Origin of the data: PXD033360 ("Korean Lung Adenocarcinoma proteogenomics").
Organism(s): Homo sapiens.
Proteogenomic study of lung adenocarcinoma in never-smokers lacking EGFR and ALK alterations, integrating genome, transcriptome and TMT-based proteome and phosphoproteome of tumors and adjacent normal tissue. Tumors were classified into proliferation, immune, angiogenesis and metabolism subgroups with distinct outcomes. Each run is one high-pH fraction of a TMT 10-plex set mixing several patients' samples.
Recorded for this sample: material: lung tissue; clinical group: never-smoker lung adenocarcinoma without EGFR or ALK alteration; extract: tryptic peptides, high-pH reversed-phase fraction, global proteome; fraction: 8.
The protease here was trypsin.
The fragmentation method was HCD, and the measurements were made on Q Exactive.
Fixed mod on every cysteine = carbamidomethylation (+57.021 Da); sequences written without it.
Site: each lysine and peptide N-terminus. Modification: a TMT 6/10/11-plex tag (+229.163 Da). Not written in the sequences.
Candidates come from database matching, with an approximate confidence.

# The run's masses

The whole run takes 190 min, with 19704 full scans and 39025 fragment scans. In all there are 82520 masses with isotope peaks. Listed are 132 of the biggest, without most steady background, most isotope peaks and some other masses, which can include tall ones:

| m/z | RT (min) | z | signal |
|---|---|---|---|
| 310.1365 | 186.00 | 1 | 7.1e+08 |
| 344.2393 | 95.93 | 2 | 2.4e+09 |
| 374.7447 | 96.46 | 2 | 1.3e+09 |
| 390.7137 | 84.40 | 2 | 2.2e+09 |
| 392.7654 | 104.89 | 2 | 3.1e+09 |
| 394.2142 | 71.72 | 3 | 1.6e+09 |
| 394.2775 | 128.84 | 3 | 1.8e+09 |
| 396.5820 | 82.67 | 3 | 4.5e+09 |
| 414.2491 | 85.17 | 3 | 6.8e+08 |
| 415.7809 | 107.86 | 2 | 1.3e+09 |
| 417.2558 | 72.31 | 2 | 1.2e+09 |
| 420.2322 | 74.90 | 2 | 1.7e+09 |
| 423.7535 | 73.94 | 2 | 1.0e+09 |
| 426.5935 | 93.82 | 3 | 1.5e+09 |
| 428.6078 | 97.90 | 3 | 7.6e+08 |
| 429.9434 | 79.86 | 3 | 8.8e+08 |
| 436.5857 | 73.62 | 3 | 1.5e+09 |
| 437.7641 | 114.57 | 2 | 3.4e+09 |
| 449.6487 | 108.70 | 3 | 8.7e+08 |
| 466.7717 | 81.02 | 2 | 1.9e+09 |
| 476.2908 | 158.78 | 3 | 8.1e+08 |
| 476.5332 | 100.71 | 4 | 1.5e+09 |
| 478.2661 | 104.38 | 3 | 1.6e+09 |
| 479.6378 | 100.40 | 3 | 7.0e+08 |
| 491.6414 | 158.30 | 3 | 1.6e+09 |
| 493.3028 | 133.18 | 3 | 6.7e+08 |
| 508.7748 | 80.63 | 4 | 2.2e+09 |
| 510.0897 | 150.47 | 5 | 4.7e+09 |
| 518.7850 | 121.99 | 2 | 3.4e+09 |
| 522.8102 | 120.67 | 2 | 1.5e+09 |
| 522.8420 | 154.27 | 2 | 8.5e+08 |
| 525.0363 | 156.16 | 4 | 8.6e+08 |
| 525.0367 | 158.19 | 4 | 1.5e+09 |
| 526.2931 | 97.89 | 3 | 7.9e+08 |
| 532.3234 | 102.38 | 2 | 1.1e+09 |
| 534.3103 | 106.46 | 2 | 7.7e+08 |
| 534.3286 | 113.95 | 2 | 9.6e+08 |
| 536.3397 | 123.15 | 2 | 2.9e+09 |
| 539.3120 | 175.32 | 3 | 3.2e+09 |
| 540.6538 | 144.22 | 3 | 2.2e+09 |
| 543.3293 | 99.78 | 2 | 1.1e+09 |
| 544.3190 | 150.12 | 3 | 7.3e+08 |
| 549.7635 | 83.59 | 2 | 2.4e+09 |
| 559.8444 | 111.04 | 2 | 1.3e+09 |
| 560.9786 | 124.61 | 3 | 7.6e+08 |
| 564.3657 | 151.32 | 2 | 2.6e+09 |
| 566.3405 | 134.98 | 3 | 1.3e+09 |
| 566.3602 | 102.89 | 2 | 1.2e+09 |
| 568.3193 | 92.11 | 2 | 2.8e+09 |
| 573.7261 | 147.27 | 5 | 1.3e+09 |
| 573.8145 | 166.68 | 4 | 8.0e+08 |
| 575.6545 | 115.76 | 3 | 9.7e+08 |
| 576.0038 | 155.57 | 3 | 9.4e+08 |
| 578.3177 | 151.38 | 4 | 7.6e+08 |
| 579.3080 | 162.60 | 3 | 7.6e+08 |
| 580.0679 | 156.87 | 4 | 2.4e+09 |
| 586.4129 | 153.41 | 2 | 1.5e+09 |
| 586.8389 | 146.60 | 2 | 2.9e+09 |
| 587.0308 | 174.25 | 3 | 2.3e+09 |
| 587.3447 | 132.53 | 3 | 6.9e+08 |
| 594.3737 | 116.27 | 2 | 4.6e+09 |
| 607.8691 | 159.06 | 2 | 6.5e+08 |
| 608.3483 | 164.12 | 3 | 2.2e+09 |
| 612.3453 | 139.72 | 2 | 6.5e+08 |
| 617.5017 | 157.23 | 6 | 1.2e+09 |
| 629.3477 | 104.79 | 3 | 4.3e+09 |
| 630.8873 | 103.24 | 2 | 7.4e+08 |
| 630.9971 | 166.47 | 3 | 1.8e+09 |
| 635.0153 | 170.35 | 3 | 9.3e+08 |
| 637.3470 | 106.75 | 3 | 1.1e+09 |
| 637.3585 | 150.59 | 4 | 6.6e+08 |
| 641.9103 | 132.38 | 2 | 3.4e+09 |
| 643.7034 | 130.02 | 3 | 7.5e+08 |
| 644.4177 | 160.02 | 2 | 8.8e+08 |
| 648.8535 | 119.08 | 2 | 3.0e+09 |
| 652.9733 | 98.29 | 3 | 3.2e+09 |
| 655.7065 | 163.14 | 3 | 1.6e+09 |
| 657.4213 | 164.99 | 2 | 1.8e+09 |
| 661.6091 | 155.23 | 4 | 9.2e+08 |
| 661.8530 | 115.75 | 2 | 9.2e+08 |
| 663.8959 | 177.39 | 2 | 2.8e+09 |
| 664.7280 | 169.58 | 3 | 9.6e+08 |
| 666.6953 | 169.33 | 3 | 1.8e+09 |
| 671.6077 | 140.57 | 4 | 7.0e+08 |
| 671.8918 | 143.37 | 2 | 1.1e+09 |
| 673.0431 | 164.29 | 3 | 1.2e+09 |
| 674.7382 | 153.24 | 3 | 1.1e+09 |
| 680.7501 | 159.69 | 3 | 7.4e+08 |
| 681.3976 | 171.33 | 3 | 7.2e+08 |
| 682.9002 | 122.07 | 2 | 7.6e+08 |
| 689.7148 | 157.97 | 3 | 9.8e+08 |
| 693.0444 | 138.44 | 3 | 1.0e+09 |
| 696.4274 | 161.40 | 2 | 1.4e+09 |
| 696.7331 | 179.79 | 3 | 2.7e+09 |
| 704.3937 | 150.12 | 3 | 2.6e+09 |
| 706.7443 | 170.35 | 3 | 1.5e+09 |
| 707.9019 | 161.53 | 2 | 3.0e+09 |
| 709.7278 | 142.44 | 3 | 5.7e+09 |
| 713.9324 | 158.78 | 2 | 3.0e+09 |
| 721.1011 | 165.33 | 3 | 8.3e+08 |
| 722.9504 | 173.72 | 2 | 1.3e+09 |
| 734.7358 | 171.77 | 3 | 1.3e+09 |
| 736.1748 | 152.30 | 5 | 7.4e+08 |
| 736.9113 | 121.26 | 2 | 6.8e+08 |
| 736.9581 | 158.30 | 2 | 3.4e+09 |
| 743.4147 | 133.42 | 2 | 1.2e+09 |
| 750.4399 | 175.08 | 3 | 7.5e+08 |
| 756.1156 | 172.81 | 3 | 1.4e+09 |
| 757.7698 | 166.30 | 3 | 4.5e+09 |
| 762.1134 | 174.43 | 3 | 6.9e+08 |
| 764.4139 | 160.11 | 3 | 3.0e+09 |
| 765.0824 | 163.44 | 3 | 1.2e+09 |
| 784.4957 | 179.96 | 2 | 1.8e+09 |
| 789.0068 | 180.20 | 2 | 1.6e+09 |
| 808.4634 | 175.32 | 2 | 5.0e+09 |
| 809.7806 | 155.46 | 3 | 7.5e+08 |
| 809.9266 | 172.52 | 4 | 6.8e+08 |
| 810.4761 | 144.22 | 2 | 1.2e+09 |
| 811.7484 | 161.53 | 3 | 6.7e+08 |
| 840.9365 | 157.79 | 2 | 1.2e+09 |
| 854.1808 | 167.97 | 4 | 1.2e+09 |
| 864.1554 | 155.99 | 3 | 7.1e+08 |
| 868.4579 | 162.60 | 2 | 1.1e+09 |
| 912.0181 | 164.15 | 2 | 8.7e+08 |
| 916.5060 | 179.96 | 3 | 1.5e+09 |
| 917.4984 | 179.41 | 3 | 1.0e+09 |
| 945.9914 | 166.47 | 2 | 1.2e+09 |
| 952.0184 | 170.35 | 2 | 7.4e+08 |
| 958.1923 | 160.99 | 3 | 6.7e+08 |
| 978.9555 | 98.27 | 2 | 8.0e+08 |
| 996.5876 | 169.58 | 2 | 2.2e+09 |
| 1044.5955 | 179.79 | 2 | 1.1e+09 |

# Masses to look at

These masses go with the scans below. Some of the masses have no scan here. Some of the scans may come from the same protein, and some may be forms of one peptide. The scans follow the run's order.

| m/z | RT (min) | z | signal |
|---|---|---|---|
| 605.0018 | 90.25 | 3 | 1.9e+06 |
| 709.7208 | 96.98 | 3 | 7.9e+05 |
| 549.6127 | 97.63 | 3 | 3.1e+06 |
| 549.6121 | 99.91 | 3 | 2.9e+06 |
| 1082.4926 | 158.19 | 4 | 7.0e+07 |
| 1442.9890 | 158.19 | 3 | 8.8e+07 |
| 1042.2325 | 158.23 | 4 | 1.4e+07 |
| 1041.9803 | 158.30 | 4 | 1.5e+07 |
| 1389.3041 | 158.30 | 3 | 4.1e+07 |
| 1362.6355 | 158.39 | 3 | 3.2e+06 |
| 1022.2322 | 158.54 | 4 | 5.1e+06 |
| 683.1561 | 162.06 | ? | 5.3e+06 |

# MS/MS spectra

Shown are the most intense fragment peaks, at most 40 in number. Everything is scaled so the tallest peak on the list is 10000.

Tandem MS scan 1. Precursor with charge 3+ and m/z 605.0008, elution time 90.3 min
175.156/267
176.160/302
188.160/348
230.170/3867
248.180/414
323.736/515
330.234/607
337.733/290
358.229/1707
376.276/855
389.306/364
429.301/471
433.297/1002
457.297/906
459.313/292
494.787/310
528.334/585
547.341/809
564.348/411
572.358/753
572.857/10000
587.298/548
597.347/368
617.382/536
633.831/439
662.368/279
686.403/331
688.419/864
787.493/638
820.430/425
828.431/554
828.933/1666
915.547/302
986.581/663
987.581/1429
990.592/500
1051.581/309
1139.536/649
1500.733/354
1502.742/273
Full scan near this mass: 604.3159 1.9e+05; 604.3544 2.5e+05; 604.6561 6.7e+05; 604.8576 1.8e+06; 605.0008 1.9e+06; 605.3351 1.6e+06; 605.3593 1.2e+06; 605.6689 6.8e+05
Peak annotations:
  376.276 y(1)
  433.297 y(2)
  547.341 y(3)
  662.368 y(4)
  1139.536 y(8)
  337.733 b(2)^2
  494.787 b(5)^2
  633.831 b(7)^2
  230.170 cleaved tag
Best candidate: SKPGCYDNGK (highly likely, 90%)
Protein: Fibronectin (FN1, P02751)

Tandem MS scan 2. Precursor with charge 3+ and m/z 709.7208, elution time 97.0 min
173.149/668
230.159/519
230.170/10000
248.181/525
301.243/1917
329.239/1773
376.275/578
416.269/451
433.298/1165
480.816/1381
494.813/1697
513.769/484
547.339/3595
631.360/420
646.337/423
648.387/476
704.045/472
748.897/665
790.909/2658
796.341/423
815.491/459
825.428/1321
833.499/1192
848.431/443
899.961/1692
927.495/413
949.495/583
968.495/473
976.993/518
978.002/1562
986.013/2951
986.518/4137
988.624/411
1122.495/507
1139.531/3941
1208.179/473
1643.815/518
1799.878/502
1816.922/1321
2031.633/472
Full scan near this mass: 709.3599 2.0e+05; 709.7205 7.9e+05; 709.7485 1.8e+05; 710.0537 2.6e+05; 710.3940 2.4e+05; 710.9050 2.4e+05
Relative to scan 1, the neutral mass is about 314.16 Da heavier. The peaks in common include that scan's y(1), y(2), y(3) and y(8). Shifted by that mass, divided by the ion's charge: scan 1's b(2)^2 to 494.813 (b(5)^2 here), b(7)^2 to 790.909 (b(10)^2 here).
Peak annotations:
  376.275 y(1)
  433.298 y(2)
  547.339 y(3)
  825.428 y(5)
  1139.531 y(8)
  748.897 y(9)^2
  899.961 y(12)^2
  329.239 b(1)
  416.269 b(2)
  631.360 b(4)
  988.624 b(5)
  494.813 b(5)^2
  790.909 b(10)^2
  301.243 a(1)
  704.045 parent-NH3^3
  230.170 cleaved tag
Best candidate: VSQSKPGCYDNGK (almost certain, 99%)
Protein: Fibronectin (FN1, P02751)

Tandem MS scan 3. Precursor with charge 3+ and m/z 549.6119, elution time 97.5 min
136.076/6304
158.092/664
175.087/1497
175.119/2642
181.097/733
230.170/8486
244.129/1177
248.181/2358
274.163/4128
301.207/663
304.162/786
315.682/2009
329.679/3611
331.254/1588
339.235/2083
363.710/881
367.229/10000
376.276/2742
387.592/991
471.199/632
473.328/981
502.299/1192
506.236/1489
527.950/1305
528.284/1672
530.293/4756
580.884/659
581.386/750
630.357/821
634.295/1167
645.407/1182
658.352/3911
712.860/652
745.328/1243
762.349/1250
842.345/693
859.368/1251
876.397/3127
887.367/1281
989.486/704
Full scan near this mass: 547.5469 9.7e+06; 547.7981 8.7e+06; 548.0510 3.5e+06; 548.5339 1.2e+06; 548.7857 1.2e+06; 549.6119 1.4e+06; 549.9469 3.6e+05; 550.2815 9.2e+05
Peak annotations:
  175.119 y(1)
  304.162 y(2)
  506.236 y(3)
  634.295 y(4)
  762.349 y(5)
  876.397 y(6)
  989.486 y(7)
  367.229 b(1)
  530.293 b(2)
  658.352 b(3)
  329.679 b(3)^2
  158.092 y(1)-NH3
  745.328 y(5)-NH3
  859.368 y(6)-NH3
  339.235 a(1)
  502.299 a(2)
  630.357 a(3)
  136.076 Y immonium
  230.170 cleaved tag
Best candidate: HYQINQQW[Oxidation]ER (highly likely, 90%)
Protein: Fibronectin (FN1, P02751)

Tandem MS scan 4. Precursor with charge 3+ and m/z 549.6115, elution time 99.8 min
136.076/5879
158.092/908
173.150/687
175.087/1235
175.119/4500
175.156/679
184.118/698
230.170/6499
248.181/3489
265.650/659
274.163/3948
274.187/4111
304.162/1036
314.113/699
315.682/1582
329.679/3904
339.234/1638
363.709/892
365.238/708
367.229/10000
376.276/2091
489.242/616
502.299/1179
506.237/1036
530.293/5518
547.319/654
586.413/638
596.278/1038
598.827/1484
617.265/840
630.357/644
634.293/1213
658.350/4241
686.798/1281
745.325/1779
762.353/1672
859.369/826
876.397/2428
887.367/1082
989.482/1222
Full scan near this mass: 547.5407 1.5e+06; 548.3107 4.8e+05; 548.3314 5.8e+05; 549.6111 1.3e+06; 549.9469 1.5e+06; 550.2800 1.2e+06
Same precursor as scan 3, but 2 min later. Shared peaks include scan 3's b(3)^2, y(1), y(2), y(3), y(4), y(5), y(6) and y(7).
Peak annotations:
  175.119 y(1)
  304.162 y(2)
  506.237 y(3)
  634.293 y(4)
  762.353 y(5)
  876.397 y(6)
  989.482 y(7)
  367.229 b(1)
  184.118 b(1)^2
  530.293 b(2)
  265.650 b(2)^2
  658.350 b(3)
  329.679 b(3)^2
  158.092 y(1)-NH3
  617.265 y(4)-NH3
  745.325 y(5)-NH3
  859.369 y(6)-NH3
  339.234 a(1)
  502.299 a(2)
  630.357 a(3)
  136.076 Y immonium
  230.170 cleaved tag
Best candidate: HYQINQQW[Oxidation]ER (highly likely, 90%)
Protein: Fibronectin (FN1, P02751)

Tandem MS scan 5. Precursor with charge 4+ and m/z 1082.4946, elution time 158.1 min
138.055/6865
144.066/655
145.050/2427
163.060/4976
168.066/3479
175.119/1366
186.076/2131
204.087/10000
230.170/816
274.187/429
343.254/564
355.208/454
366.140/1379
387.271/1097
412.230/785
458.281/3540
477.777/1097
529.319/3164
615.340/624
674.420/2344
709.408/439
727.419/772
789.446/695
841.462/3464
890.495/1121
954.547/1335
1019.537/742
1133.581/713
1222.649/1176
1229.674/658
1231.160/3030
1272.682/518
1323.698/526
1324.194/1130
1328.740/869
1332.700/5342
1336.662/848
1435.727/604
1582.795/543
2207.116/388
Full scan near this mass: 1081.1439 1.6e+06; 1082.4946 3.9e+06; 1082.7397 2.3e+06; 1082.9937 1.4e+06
Peak annotations:
  175.119 y(1)
  274.187 y(2)
  387.271 y(3)
  674.420 y(6)
  789.446 y(7)
  890.495 y(8)
  1019.537 y(9)
  1133.581 y(10)
  343.254 b(1)
  458.281 b(2)
  529.319 b(3)
  727.419 b(5)
  841.462 b(6)
  954.547 b(7)
  1229.674 b(9)
  1328.740 b(10)
  709.408 b(5)-H2O
  138.055 oxonium HexNAc fragment
  144.066 oxonium HexNAc fragment
  168.066 oxonium HexNAc-2H2O
  186.076 oxonium HexNAc-H2O
  204.087 oxonium HexNAc
  366.140 oxonium HexHexNAc
  1231.160 Y0^2
  1332.700 Y1^2
  230.170 cleaved tag
Best candidate: LDAPTNLQFVN[Glycan:HexNAc2Hex9]ETDSTVLVR as its M+1 isotope (highly likely, 90%)
Protein: Fibronectin (FN1, P02751)

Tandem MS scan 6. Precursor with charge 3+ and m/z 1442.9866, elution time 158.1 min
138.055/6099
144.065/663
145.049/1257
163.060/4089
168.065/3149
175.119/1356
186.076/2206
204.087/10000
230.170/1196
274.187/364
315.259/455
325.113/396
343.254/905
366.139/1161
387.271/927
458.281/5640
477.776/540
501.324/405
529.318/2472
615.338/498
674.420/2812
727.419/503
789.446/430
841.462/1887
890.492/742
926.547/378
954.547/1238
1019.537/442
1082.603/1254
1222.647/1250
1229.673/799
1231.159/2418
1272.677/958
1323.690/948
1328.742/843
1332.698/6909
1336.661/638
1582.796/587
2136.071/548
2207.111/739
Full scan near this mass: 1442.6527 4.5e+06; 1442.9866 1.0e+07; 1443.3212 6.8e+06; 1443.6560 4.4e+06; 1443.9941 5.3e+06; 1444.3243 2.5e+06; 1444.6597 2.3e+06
Peak annotations:
  175.119 y(1)
  274.187 y(2)
  387.271 y(3)
  674.420 y(6)
  789.446 y(7)
  890.492 y(8)
  1019.537 y(9)
  343.254 b(1)
  458.281 b(2)
  529.318 b(3)
  727.419 b(5)
  841.462 b(6)
  954.547 b(7)
  1082.603 b(8)
  1229.673 b(9)
  1328.742 b(10)
  315.259 a(1)
  501.324 a(3)
  926.547 a(7)
  138.055 oxonium HexNAc fragment
  144.065 oxonium HexNAc fragment
  168.065 oxonium HexNAc-2H2O
  186.076 oxonium HexNAc-H2O
  204.087 oxonium HexNAc
  366.139 oxonium HexHexNAc
  1231.159 Y0^2
  1332.698 Y1^2
  230.170 cleaved tag
Best candidate: LDAPTNLQFVN[Glycan:HexNAc2Hex9]ETDSTVLVR as its M+1 isotope (highly likely, 90%)
Protein: Fibronectin (FN1, P02751)

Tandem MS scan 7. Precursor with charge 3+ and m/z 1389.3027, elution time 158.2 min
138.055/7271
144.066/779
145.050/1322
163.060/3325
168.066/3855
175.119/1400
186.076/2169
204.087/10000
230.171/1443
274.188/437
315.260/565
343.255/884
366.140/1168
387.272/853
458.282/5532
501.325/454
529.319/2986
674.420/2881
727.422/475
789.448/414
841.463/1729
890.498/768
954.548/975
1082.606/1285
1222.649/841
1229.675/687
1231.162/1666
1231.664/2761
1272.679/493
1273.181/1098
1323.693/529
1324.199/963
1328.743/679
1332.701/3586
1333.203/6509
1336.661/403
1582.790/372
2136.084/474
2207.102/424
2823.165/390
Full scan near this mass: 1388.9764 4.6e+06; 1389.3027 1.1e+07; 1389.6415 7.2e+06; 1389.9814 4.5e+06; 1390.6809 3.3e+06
Peak annotations:
  175.119 y(1)
  274.188 y(2)
  387.272 y(3)
  674.420 y(6)
  789.448 y(7)
  890.498 y(8)
  343.255 b(1)
  458.282 b(2)
  529.319 b(3)
  727.422 b(5)
  841.463 b(6)
  954.548 b(7)
  1082.606 b(8)
  1229.675 b(9)
  1328.743 b(10)
  315.260 a(1)
  501.325 a(3)
  138.055 oxonium HexNAc fragment
  144.066 oxonium HexNAc fragment
  168.066 oxonium HexNAc-2H2O
  186.076 oxonium HexNAc-H2O
  204.087 oxonium HexNAc
  366.140 oxonium HexHexNAc
  1231.162 Y0^2
  1332.701 Y1^2
  230.171 cleaved tag
  1231.664 Y0^2 M+1
  1333.203 Y1^2 M+1
Best candidate: LDAPTNLQFVN[Glycan:HexNAc2Hex8]ETDSTVLVR as its M+2 isotope (highly likely, 90%)
Protein: Fibronectin (FN1, P02751)

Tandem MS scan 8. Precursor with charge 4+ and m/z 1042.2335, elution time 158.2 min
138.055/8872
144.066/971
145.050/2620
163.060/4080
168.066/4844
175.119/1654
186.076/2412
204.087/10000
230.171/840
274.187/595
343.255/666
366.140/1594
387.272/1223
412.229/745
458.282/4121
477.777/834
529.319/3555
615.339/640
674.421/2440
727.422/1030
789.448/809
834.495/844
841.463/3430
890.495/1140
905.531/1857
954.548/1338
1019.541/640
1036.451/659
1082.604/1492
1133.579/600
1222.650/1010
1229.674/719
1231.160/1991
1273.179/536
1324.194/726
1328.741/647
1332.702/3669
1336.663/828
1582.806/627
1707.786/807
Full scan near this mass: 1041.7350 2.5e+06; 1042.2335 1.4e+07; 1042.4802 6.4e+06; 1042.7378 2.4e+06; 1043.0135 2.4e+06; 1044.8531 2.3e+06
Peak annotations:
  175.119 y(1)
  274.187 y(2)
  387.272 y(3)
  674.421 y(6)
  789.448 y(7)
  890.495 y(8)
  1019.541 y(9)
  1133.579 y(10)
  343.255 b(1)
  458.282 b(2)
  529.319 b(3)
  727.422 b(5)
  841.463 b(6)
  954.548 b(7)
  1082.604 b(8)
  1229.674 b(9)
  1328.741 b(10)
  138.055 oxonium HexNAc fragment
  144.066 oxonium HexNAc fragment
  168.066 oxonium HexNAc-2H2O
  186.076 oxonium HexNAc-H2O
  204.087 oxonium HexNAc
  366.140 oxonium HexHexNAc
  1231.160 Y0^2
  1332.702 Y1^2
  230.171 cleaved tag
Best candidate: LDAPTNLQFVN[Glycan:HexNAc2Hex8]ETDSTVLVR as its M+2 isotope (highly likely, 90%)
Protein: Fibronectin (FN1, P02751)

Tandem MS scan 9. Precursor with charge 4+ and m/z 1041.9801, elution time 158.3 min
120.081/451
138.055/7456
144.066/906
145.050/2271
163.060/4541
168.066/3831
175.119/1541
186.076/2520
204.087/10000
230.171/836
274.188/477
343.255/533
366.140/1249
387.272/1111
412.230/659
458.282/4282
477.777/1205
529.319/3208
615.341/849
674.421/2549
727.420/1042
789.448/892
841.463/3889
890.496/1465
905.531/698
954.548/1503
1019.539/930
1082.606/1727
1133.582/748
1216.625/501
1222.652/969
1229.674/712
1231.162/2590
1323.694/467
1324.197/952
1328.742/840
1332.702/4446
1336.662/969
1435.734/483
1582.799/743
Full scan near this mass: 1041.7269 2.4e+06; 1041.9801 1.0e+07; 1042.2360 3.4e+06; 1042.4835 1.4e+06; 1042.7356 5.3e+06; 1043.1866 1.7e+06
Peak annotations:
  175.119 y(1)
  274.188 y(2)
  387.272 y(3)
  674.421 y(6)
  789.448 y(7)
  890.496 y(8)
  1019.539 y(9)
  1133.582 y(10)
  343.255 b(1)
  458.282 b(2)
  529.319 b(3)
  727.420 b(5)
  841.463 b(6)
  954.548 b(7)
  1082.606 b(8)
  1229.674 b(9)
  1328.742 b(10)
  138.055 oxonium HexNAc fragment
  144.066 oxonium HexNAc fragment
  168.066 oxonium HexNAc-2H2O
  186.076 oxonium HexNAc-H2O
  204.087 oxonium HexNAc
  366.140 oxonium HexHexNAc
  1231.162 Y0^2
  1332.702 Y1^2
  120.081 F immonium
  230.171 cleaved tag
Best candidate: LDAPTNLQFVN[Glycan:HexNAc2Hex8]ETDSTVLVR as its M+1 isotope (highly likely, 90%)
Protein: Fibronectin (FN1, P02751)

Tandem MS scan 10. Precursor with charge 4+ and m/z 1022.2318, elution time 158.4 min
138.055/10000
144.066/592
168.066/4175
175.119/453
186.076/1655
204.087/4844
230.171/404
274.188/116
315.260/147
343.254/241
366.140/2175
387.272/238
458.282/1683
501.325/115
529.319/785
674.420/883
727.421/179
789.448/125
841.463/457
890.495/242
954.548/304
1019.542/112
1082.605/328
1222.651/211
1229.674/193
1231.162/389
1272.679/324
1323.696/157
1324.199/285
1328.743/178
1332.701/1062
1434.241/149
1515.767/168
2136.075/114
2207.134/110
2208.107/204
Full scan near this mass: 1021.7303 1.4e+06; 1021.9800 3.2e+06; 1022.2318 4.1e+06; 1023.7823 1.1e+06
Peak annotations:
  175.119 y(1)
  274.188 y(2)
  387.272 y(3)
  674.420 y(6)
  789.448 y(7)
  890.495 y(8)
  1019.542 y(9)
  343.254 b(1)
  458.282 b(2)
  529.319 b(3)
  727.421 b(5)
  841.463 b(6)
  954.548 b(7)
  1082.605 b(8)
  1229.674 b(9)
  1328.743 b(10)
  315.260 a(1)
  501.325 a(3)
  138.055 oxonium HexNAc fragment
  144.066 oxonium HexNAc fragment
  168.066 oxonium HexNAc-2H2O
  186.076 oxonium HexNAc-H2O
  204.087 oxonium HexNAc
  366.140 oxonium HexHexNAc
  1231.162 Y0^2
  1332.701 Y1^2
  1434.241 Y2^2
  230.171 cleaved tag
Best candidate: LDAPTNLQFVN[Glycan:HexNAc4Hex5]ETDSTVLVR as its M+2 isotope (highly likely, 90%)
Protein: Fibronectin (FN1, P02751)

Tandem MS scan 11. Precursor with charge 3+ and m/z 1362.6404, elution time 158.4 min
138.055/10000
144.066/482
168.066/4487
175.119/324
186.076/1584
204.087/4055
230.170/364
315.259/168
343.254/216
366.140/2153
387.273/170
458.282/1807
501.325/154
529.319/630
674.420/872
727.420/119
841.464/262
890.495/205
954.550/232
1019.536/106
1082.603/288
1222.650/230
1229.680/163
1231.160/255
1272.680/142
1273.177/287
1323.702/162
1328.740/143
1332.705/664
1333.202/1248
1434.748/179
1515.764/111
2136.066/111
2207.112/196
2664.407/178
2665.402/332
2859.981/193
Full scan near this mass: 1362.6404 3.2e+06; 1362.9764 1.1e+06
Peak annotations:
  175.119 y(1)
  387.273 y(3)
  674.420 y(6)
  890.495 y(8)
  1019.536 y(9)
  343.254 b(1)
  458.282 b(2)
  529.319 b(3)
  727.420 b(5)
  841.464 b(6)
  954.550 b(7)
  1082.603 b(8)
  1229.680 b(9)
  1328.740 b(10)
  315.259 a(1)
  501.325 a(3)
  138.055 oxonium HexNAc fragment
  144.066 oxonium HexNAc fragment
  168.066 oxonium HexNAc-2H2O
  186.076 oxonium HexNAc-H2O
  204.087 oxonium HexNAc
  366.140 oxonium HexHexNAc
  1231.160 Y0^2
  1332.705 Y1^2
  2664.407 Y1
  230.170 cleaved tag
  1333.202 Y1^2 M+1
  2665.402 Y1 M+1
Best candidate: LDAPTNLQFVN[Glycan:HexNAc4Hex5]ETDSTVLVR as its M+2 isotope (highly likely, 90%)
Protein: Fibronectin (FN1, P02751)

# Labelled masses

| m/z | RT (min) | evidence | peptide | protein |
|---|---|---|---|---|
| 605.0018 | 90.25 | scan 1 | SKPGCYDNGK | FN1 |
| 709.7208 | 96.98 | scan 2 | VSQSKPGCYDNGK | FN1 |
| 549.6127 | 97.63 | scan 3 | HYQINQQW[Oxidation]ER | FN1 |
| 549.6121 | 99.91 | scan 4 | HYQINQQW[Oxidation]ER | FN1 |
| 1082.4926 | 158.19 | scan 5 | LDAPTNLQFVN[Glycan:HexNAc2Hex9]ETDSTVLVR as its M+1 isotope | FN1 |
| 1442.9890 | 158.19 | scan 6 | LDAPTNLQFVN[Glycan:HexNAc2Hex9]ETDSTVLVR as its M+1 isotope | FN1 |
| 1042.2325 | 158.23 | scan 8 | LDAPTNLQFVN[Glycan:HexNAc2Hex8]ETDSTVLVR as its M+2 isotope | FN1 |
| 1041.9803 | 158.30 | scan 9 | LDAPTNLQFVN[Glycan:HexNAc2Hex8]ETDSTVLVR as its M+1 isotope | FN1 |
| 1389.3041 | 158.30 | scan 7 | LDAPTNLQFVN[Glycan:HexNAc2Hex8]ETDSTVLVR as its M+2 isotope | FN1 |
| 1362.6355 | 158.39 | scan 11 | LDAPTNLQFVN[Glycan:HexNAc4Hex5]ETDSTVLVR as its M+2 isotope | FN1 |
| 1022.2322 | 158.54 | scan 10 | LDAPTNLQFVN[Glycan:HexNAc4Hex5]ETDSTVLVR as its M+2 isotope | FN1 |
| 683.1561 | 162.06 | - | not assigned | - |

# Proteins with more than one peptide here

- Scans 1, 2, 3, 4, 5, 6, 7, 8, 9, 10 and 11: 4 peptides of Fibronectin (FN1, P02751). These scans cover residues 45-67 and 997-1016 of its 2477 residues.